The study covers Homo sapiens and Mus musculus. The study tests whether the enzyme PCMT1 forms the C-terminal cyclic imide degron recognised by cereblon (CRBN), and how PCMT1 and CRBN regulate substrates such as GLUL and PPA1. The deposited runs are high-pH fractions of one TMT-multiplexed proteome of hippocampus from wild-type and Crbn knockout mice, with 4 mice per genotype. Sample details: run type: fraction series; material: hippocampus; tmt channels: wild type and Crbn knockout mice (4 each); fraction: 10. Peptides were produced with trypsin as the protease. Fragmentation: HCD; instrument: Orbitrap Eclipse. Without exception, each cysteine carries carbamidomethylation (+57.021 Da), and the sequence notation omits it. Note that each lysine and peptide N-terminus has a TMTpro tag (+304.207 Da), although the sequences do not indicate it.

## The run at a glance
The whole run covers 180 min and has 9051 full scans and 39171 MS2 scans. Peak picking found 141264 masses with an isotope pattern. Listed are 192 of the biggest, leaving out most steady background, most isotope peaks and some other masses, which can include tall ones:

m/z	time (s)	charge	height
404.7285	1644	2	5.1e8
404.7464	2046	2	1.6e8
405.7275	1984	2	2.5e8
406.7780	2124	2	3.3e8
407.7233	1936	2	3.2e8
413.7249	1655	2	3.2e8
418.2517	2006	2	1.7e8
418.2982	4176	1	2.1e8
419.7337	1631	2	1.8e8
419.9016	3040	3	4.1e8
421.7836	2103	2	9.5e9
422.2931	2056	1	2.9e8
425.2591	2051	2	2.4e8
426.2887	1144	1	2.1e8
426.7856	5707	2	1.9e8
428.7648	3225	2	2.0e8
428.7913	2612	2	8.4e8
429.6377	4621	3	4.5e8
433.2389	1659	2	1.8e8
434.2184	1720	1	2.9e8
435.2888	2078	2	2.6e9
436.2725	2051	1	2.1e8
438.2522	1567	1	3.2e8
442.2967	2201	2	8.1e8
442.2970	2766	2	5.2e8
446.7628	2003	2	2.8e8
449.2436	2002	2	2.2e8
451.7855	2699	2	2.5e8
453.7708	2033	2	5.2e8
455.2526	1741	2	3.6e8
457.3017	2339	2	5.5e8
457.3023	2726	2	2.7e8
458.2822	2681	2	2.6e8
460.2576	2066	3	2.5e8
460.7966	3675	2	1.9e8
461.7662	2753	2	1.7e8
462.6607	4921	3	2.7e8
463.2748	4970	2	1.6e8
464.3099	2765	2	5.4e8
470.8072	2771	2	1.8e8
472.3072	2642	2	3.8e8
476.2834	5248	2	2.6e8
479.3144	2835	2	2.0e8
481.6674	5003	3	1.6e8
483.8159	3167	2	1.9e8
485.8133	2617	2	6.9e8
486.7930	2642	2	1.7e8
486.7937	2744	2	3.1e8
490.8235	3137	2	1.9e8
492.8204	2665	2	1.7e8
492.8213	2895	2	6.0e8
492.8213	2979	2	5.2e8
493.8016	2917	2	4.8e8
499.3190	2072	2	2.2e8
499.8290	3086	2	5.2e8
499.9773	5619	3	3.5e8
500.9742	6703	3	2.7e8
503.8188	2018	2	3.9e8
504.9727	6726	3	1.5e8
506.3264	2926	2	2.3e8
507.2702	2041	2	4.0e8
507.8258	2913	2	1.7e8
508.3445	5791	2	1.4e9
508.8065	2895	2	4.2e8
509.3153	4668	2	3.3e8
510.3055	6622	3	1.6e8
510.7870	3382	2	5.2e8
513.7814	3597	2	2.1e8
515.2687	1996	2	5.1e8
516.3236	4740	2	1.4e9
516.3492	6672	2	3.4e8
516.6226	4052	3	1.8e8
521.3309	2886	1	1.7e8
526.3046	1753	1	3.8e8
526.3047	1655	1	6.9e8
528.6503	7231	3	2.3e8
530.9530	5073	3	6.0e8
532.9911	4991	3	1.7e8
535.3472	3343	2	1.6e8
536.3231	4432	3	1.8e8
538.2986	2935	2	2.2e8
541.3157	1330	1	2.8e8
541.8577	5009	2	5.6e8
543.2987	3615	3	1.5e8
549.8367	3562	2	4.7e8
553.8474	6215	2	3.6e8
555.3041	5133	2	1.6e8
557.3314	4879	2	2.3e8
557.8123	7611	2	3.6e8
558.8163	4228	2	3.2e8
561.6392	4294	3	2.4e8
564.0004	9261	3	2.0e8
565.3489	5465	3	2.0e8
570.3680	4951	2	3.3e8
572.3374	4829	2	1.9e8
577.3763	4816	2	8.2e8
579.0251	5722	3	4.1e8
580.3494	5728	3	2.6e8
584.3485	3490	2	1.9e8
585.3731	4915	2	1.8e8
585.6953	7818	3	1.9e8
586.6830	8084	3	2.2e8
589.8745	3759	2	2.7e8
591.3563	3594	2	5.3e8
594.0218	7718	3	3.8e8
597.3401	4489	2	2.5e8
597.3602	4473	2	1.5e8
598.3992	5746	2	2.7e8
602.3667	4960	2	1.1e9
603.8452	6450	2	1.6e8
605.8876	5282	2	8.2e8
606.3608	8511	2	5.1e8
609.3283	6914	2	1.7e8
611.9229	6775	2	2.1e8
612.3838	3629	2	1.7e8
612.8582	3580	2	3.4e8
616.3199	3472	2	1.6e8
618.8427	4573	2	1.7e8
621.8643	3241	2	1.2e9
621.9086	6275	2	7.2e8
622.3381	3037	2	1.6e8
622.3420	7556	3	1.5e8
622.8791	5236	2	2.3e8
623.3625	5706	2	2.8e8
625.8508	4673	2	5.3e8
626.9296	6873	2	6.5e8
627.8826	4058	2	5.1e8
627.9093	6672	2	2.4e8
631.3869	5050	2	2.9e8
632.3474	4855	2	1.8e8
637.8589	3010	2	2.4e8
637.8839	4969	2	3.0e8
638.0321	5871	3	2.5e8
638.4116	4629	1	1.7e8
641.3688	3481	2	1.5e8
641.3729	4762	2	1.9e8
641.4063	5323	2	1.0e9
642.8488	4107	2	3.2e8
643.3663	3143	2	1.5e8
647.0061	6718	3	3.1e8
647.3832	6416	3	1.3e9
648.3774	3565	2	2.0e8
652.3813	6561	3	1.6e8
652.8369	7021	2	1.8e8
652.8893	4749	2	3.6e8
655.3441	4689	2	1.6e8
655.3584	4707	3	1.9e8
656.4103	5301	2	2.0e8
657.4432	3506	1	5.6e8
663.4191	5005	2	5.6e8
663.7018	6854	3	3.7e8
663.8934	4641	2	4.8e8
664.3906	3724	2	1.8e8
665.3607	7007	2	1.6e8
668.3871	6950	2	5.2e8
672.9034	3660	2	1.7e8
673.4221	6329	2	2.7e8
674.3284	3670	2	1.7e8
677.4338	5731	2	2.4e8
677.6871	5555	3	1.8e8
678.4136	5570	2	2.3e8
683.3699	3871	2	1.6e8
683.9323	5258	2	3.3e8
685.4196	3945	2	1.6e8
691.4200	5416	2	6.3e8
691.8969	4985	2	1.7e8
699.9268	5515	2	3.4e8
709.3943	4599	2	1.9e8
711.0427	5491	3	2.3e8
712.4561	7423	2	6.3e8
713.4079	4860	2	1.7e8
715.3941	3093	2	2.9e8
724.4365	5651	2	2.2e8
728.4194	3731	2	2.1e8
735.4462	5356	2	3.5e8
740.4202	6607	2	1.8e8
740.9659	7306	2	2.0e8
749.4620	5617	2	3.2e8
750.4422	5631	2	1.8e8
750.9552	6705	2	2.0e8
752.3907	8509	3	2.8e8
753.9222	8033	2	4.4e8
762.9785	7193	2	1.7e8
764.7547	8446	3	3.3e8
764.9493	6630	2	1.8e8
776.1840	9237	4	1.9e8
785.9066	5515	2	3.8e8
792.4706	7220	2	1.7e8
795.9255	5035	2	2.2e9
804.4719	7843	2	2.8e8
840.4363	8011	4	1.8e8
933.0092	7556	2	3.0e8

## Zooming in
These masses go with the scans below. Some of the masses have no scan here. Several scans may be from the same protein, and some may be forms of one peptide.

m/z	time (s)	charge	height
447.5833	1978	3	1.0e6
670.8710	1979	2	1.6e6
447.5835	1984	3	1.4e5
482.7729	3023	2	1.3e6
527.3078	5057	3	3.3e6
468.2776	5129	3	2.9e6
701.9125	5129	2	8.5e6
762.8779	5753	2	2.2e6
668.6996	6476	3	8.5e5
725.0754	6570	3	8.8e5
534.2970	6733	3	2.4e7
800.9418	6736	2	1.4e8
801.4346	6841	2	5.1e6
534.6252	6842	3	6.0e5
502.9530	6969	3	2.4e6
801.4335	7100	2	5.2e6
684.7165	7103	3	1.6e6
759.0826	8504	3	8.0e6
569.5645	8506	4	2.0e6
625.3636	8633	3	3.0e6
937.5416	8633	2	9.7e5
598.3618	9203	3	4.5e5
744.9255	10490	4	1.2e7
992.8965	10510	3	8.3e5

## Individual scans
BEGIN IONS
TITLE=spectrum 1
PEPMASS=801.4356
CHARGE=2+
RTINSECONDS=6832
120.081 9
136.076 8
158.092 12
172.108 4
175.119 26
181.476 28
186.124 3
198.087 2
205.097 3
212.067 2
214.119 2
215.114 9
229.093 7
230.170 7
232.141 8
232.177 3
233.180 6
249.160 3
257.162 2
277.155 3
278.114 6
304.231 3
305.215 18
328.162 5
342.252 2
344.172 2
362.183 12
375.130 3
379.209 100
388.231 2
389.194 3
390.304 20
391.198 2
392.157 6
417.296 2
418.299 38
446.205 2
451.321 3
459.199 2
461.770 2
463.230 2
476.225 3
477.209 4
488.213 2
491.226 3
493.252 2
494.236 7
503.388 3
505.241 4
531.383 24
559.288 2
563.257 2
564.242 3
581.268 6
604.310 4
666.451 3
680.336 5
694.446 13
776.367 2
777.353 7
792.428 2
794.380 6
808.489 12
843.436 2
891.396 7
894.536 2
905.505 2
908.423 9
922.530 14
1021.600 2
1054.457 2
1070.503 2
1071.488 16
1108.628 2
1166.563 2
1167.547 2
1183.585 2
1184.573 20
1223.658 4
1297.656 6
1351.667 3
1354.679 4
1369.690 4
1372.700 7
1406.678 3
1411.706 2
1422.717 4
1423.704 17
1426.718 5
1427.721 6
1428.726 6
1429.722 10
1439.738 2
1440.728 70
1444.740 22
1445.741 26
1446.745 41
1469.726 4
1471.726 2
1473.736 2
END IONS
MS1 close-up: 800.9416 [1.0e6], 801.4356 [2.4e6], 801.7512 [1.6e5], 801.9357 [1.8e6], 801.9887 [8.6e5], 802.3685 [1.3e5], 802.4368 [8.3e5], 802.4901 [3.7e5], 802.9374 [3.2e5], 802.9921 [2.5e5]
Best hit: LLYNNVSN(+0.98)FGR
P(correct): 0.99
Next best: nothing close
Fragment ions: [(120.081, "Imm-F"), (136.076, "Imm-Y"), (158.092, "y1-NH3"), (175.119, "y1"), (186.124, "internal NV-CO"), (205.097, "internal FG"), (214.119, "internal NV"), (215.114, "y2-NH3"), (229.093, "internal NN"), (232.141, "y2"), (249.160, "internal LY-CO"), (277.155, "internal LY"), (278.114, "internal YN"), (305.215, "cleaved tag"), (328.162, "internal NNV"), (362.183, "y3-NH3"), (379.209, "y3"), (390.304, "a1"), (391.198, "internal LYN"), (392.157, "internal YNN"), (418.299, "b1"), (446.205, "y8-NH3++"), (476.225, "y4-H2O"), (477.209, "y4-NH3"), (491.226, "internal YNNV"), (494.236, "y4"), (503.388, "a2"), (505.241, "internal LYNN"), (531.383, "b2"), (563.257, "y5-H2O"), (564.242, "y5-NH3"), (581.268, "y5"), (666.451, "a3"), (680.336, "y6"), (694.446, "b3"), (776.367, "y7-H2O"), (777.353, "y7-NH3"), (792.428, "prec-H2O++"), (794.380, "y7"), (808.489, "b4"), (891.396, "y8-NH3"), (894.536, "a5"), (905.505, "b5-NH3"), (908.423, "y8"), (922.530, "b5"), (1021.600, "b6"), (1054.457, "y9-NH3"), (1071.488, "y9"), (1108.628, "b7"), (1166.563, "y10-H2O"), (1167.547, "y10-NH3"), (1184.573, "y10"), (1223.658, "b8")]

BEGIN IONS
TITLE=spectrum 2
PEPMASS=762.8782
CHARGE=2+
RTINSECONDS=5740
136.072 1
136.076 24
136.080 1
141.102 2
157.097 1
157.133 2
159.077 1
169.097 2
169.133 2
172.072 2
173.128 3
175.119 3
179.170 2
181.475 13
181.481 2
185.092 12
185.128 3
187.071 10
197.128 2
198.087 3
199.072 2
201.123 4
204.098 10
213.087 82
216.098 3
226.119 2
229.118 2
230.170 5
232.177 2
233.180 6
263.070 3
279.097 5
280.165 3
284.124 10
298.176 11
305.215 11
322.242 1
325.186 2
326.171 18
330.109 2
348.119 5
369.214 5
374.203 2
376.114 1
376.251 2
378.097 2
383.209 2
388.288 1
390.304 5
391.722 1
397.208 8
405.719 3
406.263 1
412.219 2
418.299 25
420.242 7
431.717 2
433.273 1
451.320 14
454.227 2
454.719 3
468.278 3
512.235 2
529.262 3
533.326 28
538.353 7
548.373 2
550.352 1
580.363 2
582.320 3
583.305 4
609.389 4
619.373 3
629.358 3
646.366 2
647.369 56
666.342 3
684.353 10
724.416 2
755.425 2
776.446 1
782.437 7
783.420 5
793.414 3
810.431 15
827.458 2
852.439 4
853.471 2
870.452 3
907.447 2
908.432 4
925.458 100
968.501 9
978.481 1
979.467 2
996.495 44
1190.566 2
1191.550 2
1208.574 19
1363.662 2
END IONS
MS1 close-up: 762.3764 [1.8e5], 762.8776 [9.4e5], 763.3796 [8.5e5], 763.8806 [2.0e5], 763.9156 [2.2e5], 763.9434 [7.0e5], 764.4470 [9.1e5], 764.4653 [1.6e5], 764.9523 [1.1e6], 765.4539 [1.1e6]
Best hit: LDNYDAPDIAN
P(correct): 0.99
Next best: nothing close
Fragment ions: [(136.076, "Imm-Y"), (141.102, "internal AP-CO"), (157.133, "internal IA-CO"), (169.097, "internal AP"), (185.092, "internal PD-CO"), (185.128, "internal IA"), (187.071, "y2-NH3"), (201.123, "internal DI-CO"), (204.098, "y2"), (213.087, "internal PD"), (229.118, "internal DI"), (279.097, "internal YD"), (284.124, "internal DAP"), (305.215, "cleaved tag"), (326.171, "internal PDI"), (390.304, "a1"), (397.208, "internal APDI"), (418.299, "b1"), (512.235, "y5-NH3"), (529.262, "y5"), (533.326, "b2"), (619.373, "a3"), (629.358, "b3-H2O"), (647.369, "b3"), (782.437, "a4"), (810.431, "b4"), (907.447, "b5-H2O"), (908.432, "b5-NH3"), (925.458, "b5"), (968.501, "a6"), (978.481, "b6-H2O"), (979.467, "b6-NH3"), (996.495, "b6"), (1190.566, "b8-H2O"), (1191.550, "b8-NH3"), (1208.574, "b8")]

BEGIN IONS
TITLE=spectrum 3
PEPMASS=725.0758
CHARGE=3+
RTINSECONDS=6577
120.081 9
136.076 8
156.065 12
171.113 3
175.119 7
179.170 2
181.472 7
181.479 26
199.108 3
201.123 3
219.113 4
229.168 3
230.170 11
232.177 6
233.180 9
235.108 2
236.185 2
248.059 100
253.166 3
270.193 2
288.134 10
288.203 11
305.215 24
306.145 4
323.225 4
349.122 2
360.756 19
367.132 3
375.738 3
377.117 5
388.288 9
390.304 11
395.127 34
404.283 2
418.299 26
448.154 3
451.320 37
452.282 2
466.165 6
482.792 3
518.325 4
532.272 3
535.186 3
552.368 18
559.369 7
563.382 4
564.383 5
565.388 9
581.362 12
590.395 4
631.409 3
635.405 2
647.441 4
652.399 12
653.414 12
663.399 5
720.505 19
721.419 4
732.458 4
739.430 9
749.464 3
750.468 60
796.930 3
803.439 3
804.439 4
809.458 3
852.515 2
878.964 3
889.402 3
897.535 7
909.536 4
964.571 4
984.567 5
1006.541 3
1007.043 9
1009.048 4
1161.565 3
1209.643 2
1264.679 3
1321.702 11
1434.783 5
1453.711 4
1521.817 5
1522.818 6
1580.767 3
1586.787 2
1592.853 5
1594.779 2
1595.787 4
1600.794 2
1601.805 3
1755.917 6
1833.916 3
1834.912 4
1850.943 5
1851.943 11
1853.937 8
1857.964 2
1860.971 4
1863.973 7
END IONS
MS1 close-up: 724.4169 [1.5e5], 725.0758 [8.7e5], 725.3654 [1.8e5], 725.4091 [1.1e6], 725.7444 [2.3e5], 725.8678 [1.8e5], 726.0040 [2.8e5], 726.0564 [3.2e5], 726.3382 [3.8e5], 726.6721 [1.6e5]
Best hit: LYASLGANDEDIRK
P(correct): 0.99
Next best: nothing close
Fragment ions: [(136.076, "Imm-Y"), (305.215, "cleaved tag"), (360.756, "y3++"), (390.304, "a1"), (418.299, "b1"), (451.320, "y1"), (482.792, "y5++"), (581.362, "b2"), (590.395, "y2-NH3"), (652.399, "b3"), (720.505, "y3"), (721.419, "b4-H2O"), (739.430, "b4"), (796.930, "y12++"), (852.515, "b5"), (909.536, "b6"), (964.571, "y5"), (1209.643, "b9"), (1264.679, "y8"), (1321.702, "y9"), (1434.783, "y10"), (1453.711, "b11"), (1521.817, "y11"), (1522.818, "y11 13C"), (1592.853, "y12"), (1755.917, "y13")]

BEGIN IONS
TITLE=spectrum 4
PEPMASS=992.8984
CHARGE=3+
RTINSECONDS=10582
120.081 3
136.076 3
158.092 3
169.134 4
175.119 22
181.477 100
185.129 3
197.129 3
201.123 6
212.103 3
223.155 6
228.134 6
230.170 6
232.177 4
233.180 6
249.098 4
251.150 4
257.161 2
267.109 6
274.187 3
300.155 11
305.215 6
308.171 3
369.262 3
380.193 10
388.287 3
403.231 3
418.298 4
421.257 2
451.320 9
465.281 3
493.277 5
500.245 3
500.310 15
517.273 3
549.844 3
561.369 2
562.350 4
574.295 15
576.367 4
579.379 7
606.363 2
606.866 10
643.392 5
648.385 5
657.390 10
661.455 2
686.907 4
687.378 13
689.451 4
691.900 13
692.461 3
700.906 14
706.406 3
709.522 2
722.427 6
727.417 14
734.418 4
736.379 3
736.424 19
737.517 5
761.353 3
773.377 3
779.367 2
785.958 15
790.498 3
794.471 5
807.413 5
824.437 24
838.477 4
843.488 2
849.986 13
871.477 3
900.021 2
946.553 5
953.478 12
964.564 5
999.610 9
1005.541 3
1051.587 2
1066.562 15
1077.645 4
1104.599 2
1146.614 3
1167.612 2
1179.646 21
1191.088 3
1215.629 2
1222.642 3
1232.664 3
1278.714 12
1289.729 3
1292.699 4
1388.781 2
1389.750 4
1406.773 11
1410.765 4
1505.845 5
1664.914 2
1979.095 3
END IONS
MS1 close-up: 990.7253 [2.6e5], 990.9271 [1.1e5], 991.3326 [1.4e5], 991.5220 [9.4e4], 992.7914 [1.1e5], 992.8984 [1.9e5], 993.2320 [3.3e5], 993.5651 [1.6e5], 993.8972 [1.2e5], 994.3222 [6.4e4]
Best hit: KFDVNTSAVQVLIEHIGNLDR
P(correct): 0.99
Next best: nothing close
Fragment ions: [(120.081, "Imm-F"), (158.092, "y1-NH3"), (175.119, "y1"), (223.155, "internal HI-CO"), (228.134, "internal VQ"), (249.098, "internal EH-H2O"), (251.150, "internal HI"), (267.109, "internal EH"), (305.215, "cleaved tag"), (308.171, "internal HIG"), (369.262, "b1++"), (380.193, "internal IEH"), (403.231, "y3"), (493.277, "internal LIEH"), (500.245, "y4-NH3"), (500.310, "b3++"), (517.273, "y4"), (549.844, "b4++"), (574.295, "y5"), (606.866, "b5++"), (648.385, "b6-H2O++"), (657.390, "b6++"), (687.378, "y6"), (691.900, "b7-H2O++"), (700.906, "b7++"), (709.522, "a1"), (727.417, "b8-H2O++"), (736.424, "b8++"), (737.517, "b1"), (785.958, "b9++"), (807.413, "y7-NH3"), (824.437, "y7"), (849.986, "b10++"), (953.478, "y8"), (999.610, "b3"), (1066.562, "y9"), (1179.646, "y10"), (1278.714, "y11"), (1389.750, "y12-NH3"), (1406.773, "y12"), (1505.845, "y13")]

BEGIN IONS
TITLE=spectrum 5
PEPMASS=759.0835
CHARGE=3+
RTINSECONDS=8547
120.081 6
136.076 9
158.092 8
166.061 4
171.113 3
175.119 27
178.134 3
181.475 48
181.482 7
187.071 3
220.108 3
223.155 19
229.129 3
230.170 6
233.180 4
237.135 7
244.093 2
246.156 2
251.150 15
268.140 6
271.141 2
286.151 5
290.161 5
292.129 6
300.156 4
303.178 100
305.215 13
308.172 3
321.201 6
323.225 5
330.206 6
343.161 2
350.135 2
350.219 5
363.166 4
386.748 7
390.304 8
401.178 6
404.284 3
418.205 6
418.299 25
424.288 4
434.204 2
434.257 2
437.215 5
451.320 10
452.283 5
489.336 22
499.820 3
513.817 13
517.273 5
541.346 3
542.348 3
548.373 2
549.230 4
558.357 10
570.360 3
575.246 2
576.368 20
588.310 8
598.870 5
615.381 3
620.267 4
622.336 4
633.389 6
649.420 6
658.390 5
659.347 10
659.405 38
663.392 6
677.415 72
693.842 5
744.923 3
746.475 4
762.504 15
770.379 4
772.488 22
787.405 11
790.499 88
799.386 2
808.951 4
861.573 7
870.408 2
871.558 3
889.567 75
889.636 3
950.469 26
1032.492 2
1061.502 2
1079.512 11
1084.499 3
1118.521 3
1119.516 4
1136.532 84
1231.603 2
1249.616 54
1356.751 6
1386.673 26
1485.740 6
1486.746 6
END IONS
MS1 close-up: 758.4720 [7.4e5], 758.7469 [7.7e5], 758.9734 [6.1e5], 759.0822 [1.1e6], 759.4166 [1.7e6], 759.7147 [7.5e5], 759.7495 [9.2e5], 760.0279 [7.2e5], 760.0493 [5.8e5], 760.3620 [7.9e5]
Best hit: LASTLVHLGEYQAAVDGAR
P(correct): 0.99
Next best: nothing close
Fragment ions: [(136.076, "Imm-Y"), (158.092, "y1-NH3"), (171.113, "internal LG"), (175.119, "y1"), (187.071, "internal GE"), (223.155, "internal HL-CO"), (229.129, "y2-NH3"), (237.135, "internal VH"), (244.093, "internal DGA"), (246.156, "y2"), (251.150, "internal HL"), (271.141, "internal QAA"), (286.151, "y3-NH3"), (292.129, "internal YQ"), (300.156, "internal LGE"), (303.178, "y3"), (305.215, "cleaved tag"), (308.172, "internal HLG"), (343.161, "internal AVDG"), (350.135, "internal GEY"), (350.219, "internal LVH"), (363.166, "internal YQA"), (390.304, "a1"), (401.178, "y4-NH3"), (418.205, "y4"), (418.299, "b1"), (434.204, "internal YQAA"), (437.215, "internal HLGE"), (489.336, "b2"), (513.817, "b7++"), (517.273, "y5"), (548.373, "a3"), (558.357, "b3-H2O"), (570.360, "b8++"), (576.368, "b3"), (588.310, "y6"), (598.870, "b9++"), (649.420, "a4"), (659.347, "y7"), (659.405, "b4-H2O"), (663.392, "b10++"), (677.415, "b4"), (693.842, "y13++"), (744.923, "b11++"), (762.504, "a5"), (770.379, "y8-NH3"), (772.488, "b5-H2O"), (787.405, "y8"), (790.499, "b5"), (808.951, "b12++"), (861.573, "a6"), (871.558, "b6-H2O"), (889.567, "b6"), (950.469, "y9"), (1061.502, "y10-H2O"), (1079.512, "y10"), (1118.521, "y11-H2O"), (1119.516, "y11-NH3"), (1136.532, "y11"), (1231.603, "y12-H2O"), (1249.616, "y12"), (1386.673, "y13"), (1485.740, "y14"), (1486.746, "y14 13C")]

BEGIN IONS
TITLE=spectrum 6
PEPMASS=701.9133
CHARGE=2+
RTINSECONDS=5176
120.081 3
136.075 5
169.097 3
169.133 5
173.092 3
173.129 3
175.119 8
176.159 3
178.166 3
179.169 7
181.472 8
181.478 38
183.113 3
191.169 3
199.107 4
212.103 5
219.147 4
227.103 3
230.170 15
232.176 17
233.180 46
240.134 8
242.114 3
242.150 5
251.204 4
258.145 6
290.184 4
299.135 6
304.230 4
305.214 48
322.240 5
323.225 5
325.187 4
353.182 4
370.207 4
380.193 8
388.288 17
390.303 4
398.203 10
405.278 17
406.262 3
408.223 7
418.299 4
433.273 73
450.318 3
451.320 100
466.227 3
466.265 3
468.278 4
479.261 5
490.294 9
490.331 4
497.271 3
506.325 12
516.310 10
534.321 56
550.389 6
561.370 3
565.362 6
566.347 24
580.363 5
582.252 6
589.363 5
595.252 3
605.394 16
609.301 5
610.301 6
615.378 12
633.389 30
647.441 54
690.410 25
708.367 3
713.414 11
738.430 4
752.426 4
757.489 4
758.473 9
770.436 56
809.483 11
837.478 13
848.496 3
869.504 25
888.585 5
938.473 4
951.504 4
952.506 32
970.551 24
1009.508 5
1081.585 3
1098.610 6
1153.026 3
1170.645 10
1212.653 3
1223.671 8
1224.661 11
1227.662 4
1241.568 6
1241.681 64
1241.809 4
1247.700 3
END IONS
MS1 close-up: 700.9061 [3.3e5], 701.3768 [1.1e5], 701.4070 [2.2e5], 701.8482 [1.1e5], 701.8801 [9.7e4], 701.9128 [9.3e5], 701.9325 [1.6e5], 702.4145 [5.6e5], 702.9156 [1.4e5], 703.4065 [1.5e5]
Best hit: QTVGFDK
P(correct): 0.99
Next best: nothing close
Fragment ions: [(120.081, "Imm-F"), (240.134, "internal TVG-H2O"), (258.145, "internal TVG"), (305.214, "cleaved tag"), (405.278, "a1"), (433.273, "b1"), (451.320, "y1"), (506.325, "a2"), (516.310, "b2-H2O"), (534.321, "b2"), (566.347, "y2"), (605.394, "a3"), (615.378, "b3-H2O"), (633.389, "b3"), (690.410, "b4"), (713.414, "y3"), (752.426, "y4-H2O"), (770.436, "y4"), (809.483, "a5"), (837.478, "b5"), (869.504, "y5"), (952.506, "b6"), (970.551, "y6")]

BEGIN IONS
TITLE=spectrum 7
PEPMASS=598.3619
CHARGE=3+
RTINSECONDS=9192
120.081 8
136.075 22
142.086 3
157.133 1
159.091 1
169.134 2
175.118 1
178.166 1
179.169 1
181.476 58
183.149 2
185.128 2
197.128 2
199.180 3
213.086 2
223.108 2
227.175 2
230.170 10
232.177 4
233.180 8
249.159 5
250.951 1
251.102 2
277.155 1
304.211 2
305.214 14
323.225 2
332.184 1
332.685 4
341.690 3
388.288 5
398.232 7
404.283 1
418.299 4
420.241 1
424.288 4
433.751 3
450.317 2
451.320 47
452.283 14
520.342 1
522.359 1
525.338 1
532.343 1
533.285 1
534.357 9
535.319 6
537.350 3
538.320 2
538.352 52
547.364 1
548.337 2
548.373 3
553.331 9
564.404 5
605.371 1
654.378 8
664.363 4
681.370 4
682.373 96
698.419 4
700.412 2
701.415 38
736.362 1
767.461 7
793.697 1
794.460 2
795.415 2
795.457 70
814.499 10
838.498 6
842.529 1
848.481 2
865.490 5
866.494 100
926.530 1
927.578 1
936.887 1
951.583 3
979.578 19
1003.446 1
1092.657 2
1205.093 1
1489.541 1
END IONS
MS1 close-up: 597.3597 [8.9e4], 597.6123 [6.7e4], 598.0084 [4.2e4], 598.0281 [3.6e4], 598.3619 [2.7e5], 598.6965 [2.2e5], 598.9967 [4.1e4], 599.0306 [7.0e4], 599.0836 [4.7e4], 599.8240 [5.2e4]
Best hit: FTELAILYSK
P(correct): 0.99
Next best: nothing close
Fragment ions: [(120.081, "Imm-F"), (136.075, "Imm-Y"), (157.133, "internal LA-CO"), (185.128, "internal LA"), (199.180, "internal IL-CO"), (223.108, "internal YS-CO"), (227.175, "internal IL"), (249.159, "internal LY-CO"), (251.102, "internal YS"), (277.155, "internal LY"), (305.214, "cleaved tag"), (424.288, "a1"), (451.320, "y1"), (452.283, "b1"), (520.342, "y2-H2O"), (525.338, "a2"), (535.319, "b2-H2O"), (538.352, "y2"), (553.331, "b2"), (654.378, "a3"), (664.363, "b3-H2O"), (682.373, "b3"), (701.415, "y3"), (767.461, "a4"), (795.457, "b4"), (814.499, "y4"), (838.498, "a5"), (848.481, "b5-H2O"), (866.494, "b5"), (927.578, "y5"), (951.583, "a6"), (979.578, "b6"), (1092.657, "b7")]

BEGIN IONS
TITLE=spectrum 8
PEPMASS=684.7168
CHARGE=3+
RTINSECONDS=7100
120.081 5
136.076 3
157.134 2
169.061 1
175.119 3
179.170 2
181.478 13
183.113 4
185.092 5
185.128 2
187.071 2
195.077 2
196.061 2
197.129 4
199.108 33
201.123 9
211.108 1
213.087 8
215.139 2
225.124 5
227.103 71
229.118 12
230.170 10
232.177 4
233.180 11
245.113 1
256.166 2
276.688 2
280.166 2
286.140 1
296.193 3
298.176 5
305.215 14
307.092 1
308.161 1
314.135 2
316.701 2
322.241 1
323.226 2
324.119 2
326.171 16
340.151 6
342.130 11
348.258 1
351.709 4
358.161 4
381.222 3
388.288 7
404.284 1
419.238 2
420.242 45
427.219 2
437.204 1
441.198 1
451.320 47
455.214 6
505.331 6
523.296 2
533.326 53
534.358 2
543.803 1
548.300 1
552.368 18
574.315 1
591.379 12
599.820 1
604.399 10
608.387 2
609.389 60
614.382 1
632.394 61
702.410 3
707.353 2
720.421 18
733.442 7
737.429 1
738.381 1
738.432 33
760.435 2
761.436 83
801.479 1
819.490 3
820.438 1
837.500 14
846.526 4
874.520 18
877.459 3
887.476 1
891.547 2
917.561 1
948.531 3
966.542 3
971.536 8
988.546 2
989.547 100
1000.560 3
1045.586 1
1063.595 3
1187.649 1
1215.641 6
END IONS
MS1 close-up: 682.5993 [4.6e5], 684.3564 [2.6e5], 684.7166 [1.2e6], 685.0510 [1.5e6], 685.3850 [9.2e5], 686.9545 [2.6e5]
Best hit: DLVELDPEVEGTK
P(correct): 0.99
Next best: nothing close
Fragment ions: [(169.061, "internal EG-H2O"), (185.092, "internal DP-CO"), (187.071, "internal EG"), (199.108, "internal PE-CO"), (201.123, "internal VE-CO"), (211.108, "internal VE-H2O"), (213.087, "internal DP"), (227.103, "internal PE"), (229.118, "internal VE"), (276.688, "y2++"), (286.140, "internal VEG"), (296.193, "y3-H2O++"), (305.215, "cleaved tag"), (324.119, "internal DPE-H2O"), (326.171, "internal LDP"), (340.151, "internal ELD-H2O"), (342.130, "internal DPE"), (358.161, "internal ELD"), (420.242, "b1"), (441.198, "internal DPEV"), (451.320, "y1"), (455.214, "internal ELDP"), (505.331, "a2"), (523.296, "y7-H2O++"), (533.326, "b2"), (534.358, "y2-H2O"), (552.368, "y2"), (591.379, "y3-H2O"), (604.399, "a3"), (609.389, "y3"), (614.382, "b3-H2O"), (632.394, "b3"), (720.421, "y4-H2O"), (733.442, "a4"), (738.432, "y4"), (761.436, "b4"), (819.490, "y5-H2O"), (837.500, "y5"), (846.526, "a5"), (874.520, "b5"), (948.531, "y6-H2O"), (966.542, "y6"), (971.536, "b6-H2O"), (989.547, "b6"), (1045.586, "y7-H2O"), (1063.595, "y7"), (1187.649, "a8"), (1215.641, "b8")]

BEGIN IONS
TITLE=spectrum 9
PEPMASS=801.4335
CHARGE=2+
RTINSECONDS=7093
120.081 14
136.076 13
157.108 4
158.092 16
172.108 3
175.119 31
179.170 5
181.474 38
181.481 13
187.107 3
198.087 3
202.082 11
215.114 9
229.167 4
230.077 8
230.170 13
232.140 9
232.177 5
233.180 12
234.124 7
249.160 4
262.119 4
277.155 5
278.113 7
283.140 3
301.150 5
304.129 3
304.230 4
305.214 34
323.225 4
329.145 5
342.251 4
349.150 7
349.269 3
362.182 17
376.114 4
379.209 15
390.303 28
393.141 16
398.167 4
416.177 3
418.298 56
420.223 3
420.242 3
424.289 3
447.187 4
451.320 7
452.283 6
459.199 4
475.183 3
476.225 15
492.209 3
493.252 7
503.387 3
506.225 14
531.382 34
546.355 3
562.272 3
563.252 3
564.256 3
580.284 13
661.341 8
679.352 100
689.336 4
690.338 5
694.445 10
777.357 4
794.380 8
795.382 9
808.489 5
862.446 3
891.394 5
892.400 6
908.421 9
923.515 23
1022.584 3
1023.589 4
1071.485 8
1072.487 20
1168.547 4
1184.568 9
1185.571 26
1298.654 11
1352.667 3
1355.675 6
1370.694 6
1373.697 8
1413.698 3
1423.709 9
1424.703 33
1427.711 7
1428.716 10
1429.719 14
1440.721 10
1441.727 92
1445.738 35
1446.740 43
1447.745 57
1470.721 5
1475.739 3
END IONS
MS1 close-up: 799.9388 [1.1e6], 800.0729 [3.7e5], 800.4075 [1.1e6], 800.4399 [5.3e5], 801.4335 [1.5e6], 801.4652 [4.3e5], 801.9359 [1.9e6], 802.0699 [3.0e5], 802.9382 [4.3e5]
Same precursor as scan 1, but 4 min later. A modification may sit on another residue here, which would move the fragments between the two sites. The peaks in common include scan 1's b4, y1, y2, y3, y7, y8, y9 and y10.
Best hit: LLYNN(+0.98)VSNFGR
P(correct): 0.99
Next best: nothing close
Fragment ions: [(120.081, "Imm-F"), (136.076, "Imm-Y"), (157.108, "y1-H2O"), (158.092, "y1-NH3"), (175.119, "y1"), (215.114, "y2-NH3"), (232.140, "y2"), (283.140, "internal VSN-H2O"), (301.150, "internal VSN"), (305.214, "cleaved tag"), (329.145, "internal NN(+0.98)V"), (349.150, "internal SNF"), (362.182, "y3-NH3"), (379.209, "y3"), (390.303, "a1"), (393.141, "internal YNN(+0.98)"), (416.177, "internal NN(+0.98)VS"), (418.298, "b1"), (476.225, "y4-NH3"), (492.209, "internal YNN(+0.98)V"), (493.252, "y4"), (503.387, "a2"), (506.225, "internal LYNN(+0.98)"), (531.382, "b2"), (562.272, "y5-H2O"), (563.252, "y5-NH3"), (580.284, "y5"), (661.341, "y6-H2O"), (679.352, "y6"), (694.445, "b3"), (777.357, "y7-NH3"), (794.380, "y7"), (808.489, "b4"), (891.394, "y8-NH3"), (892.400, "y8-NH3 13C"), (908.421, "y8"), (923.515, "b5"), (1022.584, "b6"), (1023.589, "b6 13C"), (1071.485, "y9"), (1184.568, "y10")]

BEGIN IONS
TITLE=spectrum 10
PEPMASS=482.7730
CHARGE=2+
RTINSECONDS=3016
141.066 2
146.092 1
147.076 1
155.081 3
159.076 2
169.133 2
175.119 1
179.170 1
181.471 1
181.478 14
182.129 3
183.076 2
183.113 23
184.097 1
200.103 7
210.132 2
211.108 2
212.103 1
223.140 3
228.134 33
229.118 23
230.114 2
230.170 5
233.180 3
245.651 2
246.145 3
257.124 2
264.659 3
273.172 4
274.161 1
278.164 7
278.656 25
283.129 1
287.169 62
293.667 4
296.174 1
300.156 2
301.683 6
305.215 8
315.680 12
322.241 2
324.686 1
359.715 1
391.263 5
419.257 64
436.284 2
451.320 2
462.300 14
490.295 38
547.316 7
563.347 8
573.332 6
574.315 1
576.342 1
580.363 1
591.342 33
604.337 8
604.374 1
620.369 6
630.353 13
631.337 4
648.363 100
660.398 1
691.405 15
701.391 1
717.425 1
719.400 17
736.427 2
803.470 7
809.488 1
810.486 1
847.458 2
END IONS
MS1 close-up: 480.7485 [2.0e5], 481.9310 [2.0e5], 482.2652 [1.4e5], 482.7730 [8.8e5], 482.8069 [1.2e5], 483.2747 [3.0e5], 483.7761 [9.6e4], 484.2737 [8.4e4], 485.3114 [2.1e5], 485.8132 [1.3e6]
Best hit: NATGAQV
P(correct): 0.99
Next best: nothing close
Fragment ions: [(141.066, "internal TG-H2O"), (159.076, "internal TG"), (200.103, "internal AQ"), (212.103, "internal ATG-H2O"), (228.134, "y2-H2O"), (229.118, "y2-NH3"), (230.114, "internal ATG"), (246.145, "y2"), (257.124, "internal GAQ"), (300.156, "y3-NH3"), (305.215, "cleaved tag"), (391.263, "a1"), (419.257, "b1"), (462.300, "a2"), (490.295, "b2"), (563.347, "a3"), (573.332, "b3-H2O"), (574.315, "b3-NH3"), (591.342, "b3"), (620.369, "a4"), (630.353, "b4-H2O"), (631.337, "b4-NH3"), (648.363, "b4"), (691.405, "a5"), (701.391, "b5-H2O"), (719.400, "b5"), (847.458, "b6")]

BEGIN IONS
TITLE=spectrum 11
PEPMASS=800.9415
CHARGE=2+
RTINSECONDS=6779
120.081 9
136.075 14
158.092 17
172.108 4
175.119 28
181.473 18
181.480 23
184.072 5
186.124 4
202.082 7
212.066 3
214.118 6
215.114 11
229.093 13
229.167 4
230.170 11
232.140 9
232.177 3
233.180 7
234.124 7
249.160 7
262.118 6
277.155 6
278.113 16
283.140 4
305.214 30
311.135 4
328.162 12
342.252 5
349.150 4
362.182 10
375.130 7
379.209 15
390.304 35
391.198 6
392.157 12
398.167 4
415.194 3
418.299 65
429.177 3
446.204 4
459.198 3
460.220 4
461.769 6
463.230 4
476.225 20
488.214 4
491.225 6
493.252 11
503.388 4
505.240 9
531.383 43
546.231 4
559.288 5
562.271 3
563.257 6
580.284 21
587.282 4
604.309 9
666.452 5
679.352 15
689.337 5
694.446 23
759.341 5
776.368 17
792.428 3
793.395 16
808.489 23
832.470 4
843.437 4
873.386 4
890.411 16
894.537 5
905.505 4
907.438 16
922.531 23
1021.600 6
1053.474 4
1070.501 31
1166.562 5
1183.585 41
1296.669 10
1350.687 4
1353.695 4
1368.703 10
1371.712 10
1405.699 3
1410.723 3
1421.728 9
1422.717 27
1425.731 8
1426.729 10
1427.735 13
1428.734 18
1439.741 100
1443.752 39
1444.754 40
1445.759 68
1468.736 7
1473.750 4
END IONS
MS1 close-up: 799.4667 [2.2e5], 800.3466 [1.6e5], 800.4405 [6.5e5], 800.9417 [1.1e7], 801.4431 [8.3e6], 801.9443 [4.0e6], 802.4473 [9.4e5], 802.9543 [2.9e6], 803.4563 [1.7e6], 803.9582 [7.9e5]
Compared with scan 9, the neutral mass is about 0.98 Da lighter. Recurring here: that scan's b3, b4, y1, y2, y3, y4, y5 and y6. Shifted by that mass: that scan's b5 to 922.531, b6 to 1021.600, y7 to 793.395, y8 to 907.438, y9 to 1070.501.
Best hit: LLYNNVSNFGR
P(correct): 0.99
Next best: nothing close
Fragment ions: [(120.081, "Imm-F"), (136.075, "Imm-Y"), (158.092, "y1-NH3"), (175.119, "y1"), (184.072, "internal SN-H2O"), (186.124, "internal NV-CO"), (202.082, "internal SN"), (214.118, "internal NV"), (215.114, "y2-NH3"), (229.093, "internal NN"), (232.140, "y2"), (234.124, "internal NF-CO"), (249.160, "internal LY-CO"), (262.118, "internal NF"), (277.155, "internal LY"), (278.113, "internal YN"), (305.214, "cleaved tag"), (328.162, "internal NNV"), (349.150, "internal SNF"), (362.182, "y3-NH3"), (379.209, "y3"), (390.304, "a1"), (391.198, "internal LYN"), (392.157, "internal YNN"), (415.194, "internal NNVS"), (418.299, "b1"), (476.225, "y4-NH3"), (491.225, "internal YNNV"), (493.252, "y4"), (503.388, "a2"), (505.240, "internal LYNN"), (531.383, "b2"), (562.271, "y5-H2O"), (563.257, "y5-NH3"), (580.284, "y5"), (666.452, "a3"), (679.352, "y6"), (694.446, "b3"), (776.368, "y7-NH3"), (792.428, "prec-NH3++"), (793.395, "y7"), (808.489, "b4"), (890.411, "y8-NH3"), (894.537, "a5"), (905.505, "b5-NH3"), (907.438, "y8"), (922.531, "b5"), (1021.600, "b6"), (1053.474, "y9-NH3"), (1070.501, "y9"), (1166.562, "y10-NH3"), (1183.585, "y10")]

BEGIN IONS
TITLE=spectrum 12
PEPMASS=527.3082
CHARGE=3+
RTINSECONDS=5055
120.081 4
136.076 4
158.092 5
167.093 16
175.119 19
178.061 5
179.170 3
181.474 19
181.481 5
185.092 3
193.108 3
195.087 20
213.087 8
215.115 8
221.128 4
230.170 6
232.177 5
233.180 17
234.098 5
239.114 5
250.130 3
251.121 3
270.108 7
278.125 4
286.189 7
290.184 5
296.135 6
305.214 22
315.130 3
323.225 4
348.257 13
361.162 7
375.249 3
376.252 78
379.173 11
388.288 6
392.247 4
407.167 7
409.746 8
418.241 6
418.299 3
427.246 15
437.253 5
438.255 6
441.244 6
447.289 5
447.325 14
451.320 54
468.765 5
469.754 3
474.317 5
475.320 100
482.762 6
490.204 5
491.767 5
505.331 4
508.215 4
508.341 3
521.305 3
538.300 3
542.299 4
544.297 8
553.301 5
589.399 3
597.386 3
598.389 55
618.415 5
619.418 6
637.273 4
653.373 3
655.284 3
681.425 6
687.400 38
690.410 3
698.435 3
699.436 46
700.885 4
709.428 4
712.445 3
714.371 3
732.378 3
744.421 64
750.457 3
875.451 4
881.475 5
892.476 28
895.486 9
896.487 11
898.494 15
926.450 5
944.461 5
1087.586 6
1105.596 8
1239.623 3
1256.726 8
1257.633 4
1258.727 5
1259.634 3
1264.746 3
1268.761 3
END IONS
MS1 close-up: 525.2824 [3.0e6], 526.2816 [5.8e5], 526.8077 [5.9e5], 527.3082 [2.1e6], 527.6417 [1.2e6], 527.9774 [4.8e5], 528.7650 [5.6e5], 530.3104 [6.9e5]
Best hit: AVPDGHTFK
P(correct): 0.99
Next best: nothing close
Fragment ions: [(120.081, "Imm-F"), (167.093, "internal GH-CO"), (185.092, "internal PD-CO"), (195.087, "internal GH"), (213.087, "internal PD"), (239.114, "internal HT"), (270.108, "internal PDG"), (278.125, "internal GHT-H2O"), (296.135, "internal GHT"), (305.214, "cleaved tag"), (348.257, "a1"), (376.252, "b1"), (407.167, "internal PDGH"), (409.746, "y4-H2O++"), (438.255, "y5-H2O++"), (441.244, "b6++"), (447.325, "a2"), (451.320, "y1"), (475.320, "b2"), (482.762, "b7-H2O++"), (491.767, "b7++"), (508.215, "internal PDGHT"), (521.305, "prec-H2O+++"), (544.297, "y7-H2O++"), (553.301, "y7++"), (598.389, "y2"), (655.284, "internal PDGHTF"), (681.425, "y3-H2O"), (687.400, "b4"), (699.436, "y3"), (744.421, "b5"), (881.475, "b6"), (1087.586, "y7-H2O"), (1105.596, "y7")]

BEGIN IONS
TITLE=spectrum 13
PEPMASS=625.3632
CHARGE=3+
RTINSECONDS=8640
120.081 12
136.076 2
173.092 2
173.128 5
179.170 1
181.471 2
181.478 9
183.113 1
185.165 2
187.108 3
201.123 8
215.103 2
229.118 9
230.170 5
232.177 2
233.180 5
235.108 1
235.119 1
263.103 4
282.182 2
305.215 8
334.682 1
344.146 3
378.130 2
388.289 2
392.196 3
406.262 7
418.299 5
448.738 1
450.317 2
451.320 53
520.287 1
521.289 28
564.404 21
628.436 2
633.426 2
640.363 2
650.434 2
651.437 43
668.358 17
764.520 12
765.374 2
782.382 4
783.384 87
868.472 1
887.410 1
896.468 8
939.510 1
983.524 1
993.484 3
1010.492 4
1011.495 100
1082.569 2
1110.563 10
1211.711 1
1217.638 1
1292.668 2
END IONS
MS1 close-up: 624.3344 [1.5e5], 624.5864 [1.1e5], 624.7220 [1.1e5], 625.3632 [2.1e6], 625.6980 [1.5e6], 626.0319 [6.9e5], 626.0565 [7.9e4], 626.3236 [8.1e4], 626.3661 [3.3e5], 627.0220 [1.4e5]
Best hit: TDFDLDVISLK
P(correct): 0.99
Next best: nothing close
Fragment ions: [(120.081, "Imm-F"), (173.128, "internal IS-CO"), (183.113, "internal IS-H2O"), (187.108, "internal DV-CO"), (201.123, "internal IS"), (215.103, "internal DV"), (229.118, "internal DL"), (235.108, "internal DF-CO"), (263.103, "internal DF"), (305.215, "cleaved tag"), (344.146, "internal DLD"), (378.130, "internal DFD"), (406.262, "b1"), (451.320, "y1"), (521.289, "b2"), (564.404, "y2"), (633.426, "y3-H2O"), (640.363, "a3"), (651.437, "y3"), (668.358, "b3"), (764.520, "y4"), (765.374, "b4-H2O"), (783.384, "b4"), (868.472, "a5"), (896.468, "b5"), (993.484, "b6-H2O"), (1011.495, "b6"), (1082.569, "a7"), (1110.563, "b7"), (1292.668, "b9-H2O")]

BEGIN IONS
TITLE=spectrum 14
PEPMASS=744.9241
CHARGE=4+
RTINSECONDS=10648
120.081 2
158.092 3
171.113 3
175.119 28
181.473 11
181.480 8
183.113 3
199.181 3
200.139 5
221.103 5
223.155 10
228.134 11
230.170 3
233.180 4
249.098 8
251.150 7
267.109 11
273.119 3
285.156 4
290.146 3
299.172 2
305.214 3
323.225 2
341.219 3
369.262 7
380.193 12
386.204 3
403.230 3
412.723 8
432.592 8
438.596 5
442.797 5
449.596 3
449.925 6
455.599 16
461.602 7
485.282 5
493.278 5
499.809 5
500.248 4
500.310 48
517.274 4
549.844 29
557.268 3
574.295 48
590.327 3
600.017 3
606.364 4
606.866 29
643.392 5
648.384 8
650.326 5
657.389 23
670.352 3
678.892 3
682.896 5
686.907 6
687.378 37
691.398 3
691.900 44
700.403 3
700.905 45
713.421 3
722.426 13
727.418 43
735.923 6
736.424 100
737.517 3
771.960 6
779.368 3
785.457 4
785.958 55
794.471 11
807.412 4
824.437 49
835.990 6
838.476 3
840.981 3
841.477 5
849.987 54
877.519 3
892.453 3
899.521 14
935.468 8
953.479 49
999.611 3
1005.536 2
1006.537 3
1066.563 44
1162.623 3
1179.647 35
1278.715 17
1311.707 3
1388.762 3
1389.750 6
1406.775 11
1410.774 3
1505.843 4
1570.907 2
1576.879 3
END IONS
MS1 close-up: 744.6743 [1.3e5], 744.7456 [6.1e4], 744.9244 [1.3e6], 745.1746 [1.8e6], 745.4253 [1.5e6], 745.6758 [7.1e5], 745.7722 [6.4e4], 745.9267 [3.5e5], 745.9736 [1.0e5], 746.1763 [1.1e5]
Same neutral mass as scan 4, at another charge. Shared peaks include scan 4's y6, y7, y8, y9, y10, y11, y12 and y13.
Best hit: KFDVNTSAVQVLIEHIGNLDR
P(correct): 0.99
Next best: nothing close
Fragment ions: [(120.081, "Imm-F"), (158.092, "y1-NH3"), (171.113, "internal AV"), (175.119, "y1"), (200.139, "internal VQ-CO"), (223.155, "internal HI-CO"), (228.134, "internal VQ"), (249.098, "internal EH-H2O"), (251.150, "internal HI"), (267.109, "internal EH"), (273.119, "y2-NH3"), (285.156, "internal IGN"), (290.146, "y2"), (299.172, "internal AVQ"), (305.214, "cleaved tag"), (341.219, "internal QVL"), (369.262, "b1++"), (380.193, "internal IEH"), (386.204, "y3-NH3"), (403.230, "y3"), (412.723, "y7++"), (442.797, "b2++"), (493.278, "internal LIEH"), (500.248, "y4-NH3"), (500.310, "b3++"), (517.274, "y4"), (549.844, "b4++"), (557.268, "y5-NH3"), (574.295, "y5"), (590.327, "y10++"), (606.866, "b5++"), (648.384, "b6-H2O++"), (657.389, "b6++"), (670.352, "y6-NH3"), (687.378, "y6"), (691.900, "b7-H2O++"), (700.905, "b7++"), (727.418, "b8-H2O++"), (736.424, "b8++"), (737.517, "b1"), (785.958, "b9++"), (807.412, "y7-NH3"), (824.437, "y7"), (840.981, "b10-H2O++"), (841.477, "b10-NH3++"), (849.987, "b10++"), (899.521, "b11++"), (935.468, "y8-H2O"), (953.479, "y8"), (999.611, "b3"), (1066.563, "y9"), (1162.623, "y10-NH3"), (1179.647, "y10"), (1278.715, "y11"), (1388.762, "y12-H2O"), (1389.750, "y12-NH3"), (1406.775, "y12"), (1505.843, "y13"), (1570.907, "b9"), (1576.879, "y14")]

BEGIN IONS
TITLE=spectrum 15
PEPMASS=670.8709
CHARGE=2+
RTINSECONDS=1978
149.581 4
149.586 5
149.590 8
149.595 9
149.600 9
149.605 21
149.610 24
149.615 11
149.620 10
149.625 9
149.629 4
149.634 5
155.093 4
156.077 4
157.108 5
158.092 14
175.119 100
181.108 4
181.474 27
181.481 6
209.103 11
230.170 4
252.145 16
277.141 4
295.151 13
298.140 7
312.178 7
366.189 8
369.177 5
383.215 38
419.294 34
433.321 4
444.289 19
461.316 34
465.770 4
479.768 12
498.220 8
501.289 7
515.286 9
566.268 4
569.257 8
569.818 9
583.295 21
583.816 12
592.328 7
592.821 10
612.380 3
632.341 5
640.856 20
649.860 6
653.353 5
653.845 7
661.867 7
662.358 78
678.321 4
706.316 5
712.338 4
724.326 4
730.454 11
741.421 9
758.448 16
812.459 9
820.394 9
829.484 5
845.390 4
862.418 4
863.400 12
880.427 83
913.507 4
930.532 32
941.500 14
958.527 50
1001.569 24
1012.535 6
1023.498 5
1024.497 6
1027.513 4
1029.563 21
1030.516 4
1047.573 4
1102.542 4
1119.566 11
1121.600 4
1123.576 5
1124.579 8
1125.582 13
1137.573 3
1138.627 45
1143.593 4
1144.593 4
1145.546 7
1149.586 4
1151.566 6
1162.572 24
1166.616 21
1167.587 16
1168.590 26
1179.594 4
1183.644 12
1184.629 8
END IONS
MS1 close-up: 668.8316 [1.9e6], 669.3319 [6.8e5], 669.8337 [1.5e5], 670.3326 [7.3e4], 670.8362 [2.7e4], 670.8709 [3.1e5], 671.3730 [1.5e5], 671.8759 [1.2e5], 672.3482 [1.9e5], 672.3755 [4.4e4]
Best hit: RPAEAEAHR
P(correct): 0.99
Next best: nothing close
Fragment ions: [(157.108, "y1-H2O"), (158.092, "y1-NH3"), (175.119, "y1"), (181.108, "internal AH-CO"), (209.103, "internal AH"), (295.151, "y2-NH3"), (298.140, "internal PAE"), (312.178, "y2"), (366.189, "y3-NH3"), (369.177, "internal PAEA"), (383.215, "y3"), (433.321, "a1"), (461.316, "b1"), (479.768, "b6++"), (498.220, "internal PAEAE"), (515.286, "b7++"), (566.268, "y5-NH3"), (569.257, "internal PAEAEA"), (583.295, "y5"), (583.816, "b8++"), (612.380, "b3-NH3"), (661.867, "prec-H2O++"), (662.358, "prec-NH3++"), (712.338, "y6"), (730.454, "a4"), (741.421, "b4-NH3"), (758.448, "b4"), (812.459, "b5-NH3"), (829.484, "b5"), (862.418, "y8-H2O"), (863.400, "y8-NH3"), (880.427, "y8"), (930.532, "a6"), (941.500, "b6-NH3"), (958.527, "b6"), (1001.569, "a7"), (1012.535, "b7-NH3"), (1029.563, "b7"), (1138.627, "a8"), (1166.616, "b8")]

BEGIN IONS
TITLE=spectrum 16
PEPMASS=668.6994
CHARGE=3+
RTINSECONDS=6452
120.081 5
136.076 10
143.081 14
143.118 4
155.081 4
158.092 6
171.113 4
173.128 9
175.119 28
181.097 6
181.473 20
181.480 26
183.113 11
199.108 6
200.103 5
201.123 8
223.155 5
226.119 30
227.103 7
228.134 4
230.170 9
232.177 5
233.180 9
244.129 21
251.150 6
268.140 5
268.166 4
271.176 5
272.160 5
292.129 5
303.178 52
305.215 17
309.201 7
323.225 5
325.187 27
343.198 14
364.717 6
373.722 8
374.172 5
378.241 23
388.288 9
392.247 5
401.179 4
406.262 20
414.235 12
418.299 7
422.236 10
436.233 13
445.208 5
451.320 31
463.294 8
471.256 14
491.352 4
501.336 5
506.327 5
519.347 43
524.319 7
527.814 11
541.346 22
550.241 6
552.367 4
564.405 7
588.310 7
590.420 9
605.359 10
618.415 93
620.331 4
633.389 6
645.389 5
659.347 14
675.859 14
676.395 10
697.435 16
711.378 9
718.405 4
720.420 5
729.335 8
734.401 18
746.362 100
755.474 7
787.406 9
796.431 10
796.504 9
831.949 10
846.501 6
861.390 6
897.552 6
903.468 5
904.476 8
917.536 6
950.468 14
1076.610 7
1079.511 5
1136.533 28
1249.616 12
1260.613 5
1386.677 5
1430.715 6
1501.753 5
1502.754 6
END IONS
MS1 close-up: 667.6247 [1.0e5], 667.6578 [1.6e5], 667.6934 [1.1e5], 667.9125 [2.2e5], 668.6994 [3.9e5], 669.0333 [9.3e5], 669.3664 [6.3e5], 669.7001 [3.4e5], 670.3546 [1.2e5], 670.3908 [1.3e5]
Relative to scan 5, this peptide measures about 271.15 Da lighter. Recurring here: that scan's y6, y7, y8, y9, y10, y11, y12 and y13. Shifted by that mass, divided by the ion's charge: that scan's b4 to 406.262 (b1 here), b5 to 519.347 (b2 here), b6 to 618.415 (b3 here), b7++ to 378.241 (b4++ here), b9++ to 463.294 (b6++ here).
Best hit: TLVHLGEYQAAVDGAR
P(correct): 0.99
Next best: nothing close
Fragment ions: [(136.076, "Imm-Y"), (158.092, "y1-NH3"), (175.119, "y1"), (303.178, "y3"), (305.215, "cleaved tag"), (378.241, "b4++"), (401.179, "y4-NH3"), (406.262, "b1"), (463.294, "b6++"), (491.352, "a2"), (501.336, "b2-H2O"), (519.347, "b2"), (527.814, "b7++"), (588.310, "y6"), (590.420, "a3"), (618.415, "b3"), (659.347, "y7"), (755.474, "b4"), (787.406, "y8"), (950.468, "y9"), (1079.511, "y10"), (1136.533, "y11"), (1249.616, "y12"), (1386.677, "y13")]

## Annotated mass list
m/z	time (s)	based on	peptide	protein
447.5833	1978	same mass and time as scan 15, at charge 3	RPAEAEAHR	Flot2
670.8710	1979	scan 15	RPAEAEAHR	Flot2
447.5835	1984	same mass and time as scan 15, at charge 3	RPAEAEAHR	Flot2
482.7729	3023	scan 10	NATGAQV	Flot2 (or a close relative)
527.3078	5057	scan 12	AVPDGHTFK	Cep76
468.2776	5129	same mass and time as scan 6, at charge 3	QTVGFDK	Cep76
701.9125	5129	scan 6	QTVGFDK	Cep76
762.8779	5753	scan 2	LDNYDAPDIAN	Cltc
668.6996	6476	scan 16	TLVHLGEYQAAVDGAR	Cltc
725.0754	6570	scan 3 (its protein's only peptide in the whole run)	LYASLGANDEDIRK	Armc8 (rests on one peptide)
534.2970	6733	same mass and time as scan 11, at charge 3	LLYNNVSNFGR	Cltc
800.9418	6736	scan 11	LLYNNVSNFGR	Cltc
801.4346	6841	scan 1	LLYNNVSN(+0.98)FGR	Cltc
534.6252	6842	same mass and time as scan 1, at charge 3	LLYNNVSN(+0.98)FGR	Cltc
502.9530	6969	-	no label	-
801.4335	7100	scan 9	LLYNN(+0.98)VSNFGR	Cltc
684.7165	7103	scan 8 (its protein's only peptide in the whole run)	DLVELDPEVEGTK	Golph3l (rests on one peptide)
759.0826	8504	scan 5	LASTLVHLGEYQAAVDGAR	Cltc
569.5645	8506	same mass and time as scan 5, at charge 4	LASTLVHLGEYQAAVDGAR	Cltc
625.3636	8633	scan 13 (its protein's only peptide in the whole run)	TDFDLDVISLK	Grik2 (rests on one peptide)
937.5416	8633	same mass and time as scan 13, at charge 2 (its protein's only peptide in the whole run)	TDFDLDVISLK	Grik2 (rests on one peptide)
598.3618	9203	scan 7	FTELAILYSK	Cltc (or a close relative)
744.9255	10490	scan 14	KFDVNTSAVQVLIEHIGNLDR	Cltc
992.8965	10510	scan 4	KFDVNTSAVQVLIEHIGNLDR	Cltc

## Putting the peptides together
- Scans 1, 2, 4, 5, 7, 9, 11, 14 and 16: 6 peptides of Clathrin heavy chain 1 (Cltc, Q68FD5). These scans cover residues 1047-1057, 1074-1094, 1216-1245 and 1317-1326 of its 1675 residues. 1 of the peptides could also come from a close relative.
- Scans 6 and 12: 2 peptides of Centrosomal protein of 76 kDa (Cep76, Q0VEJ0). These scans cover residues 86-92 and 586-594 of its 659 residues.
- Scans 10 and 15: 2 peptides of Flotillin-2 (Flot2, Q60634). These scans cover residues 288-296 and 422-428 of its 428 residues. 1 of the peptides could also come from a close relative.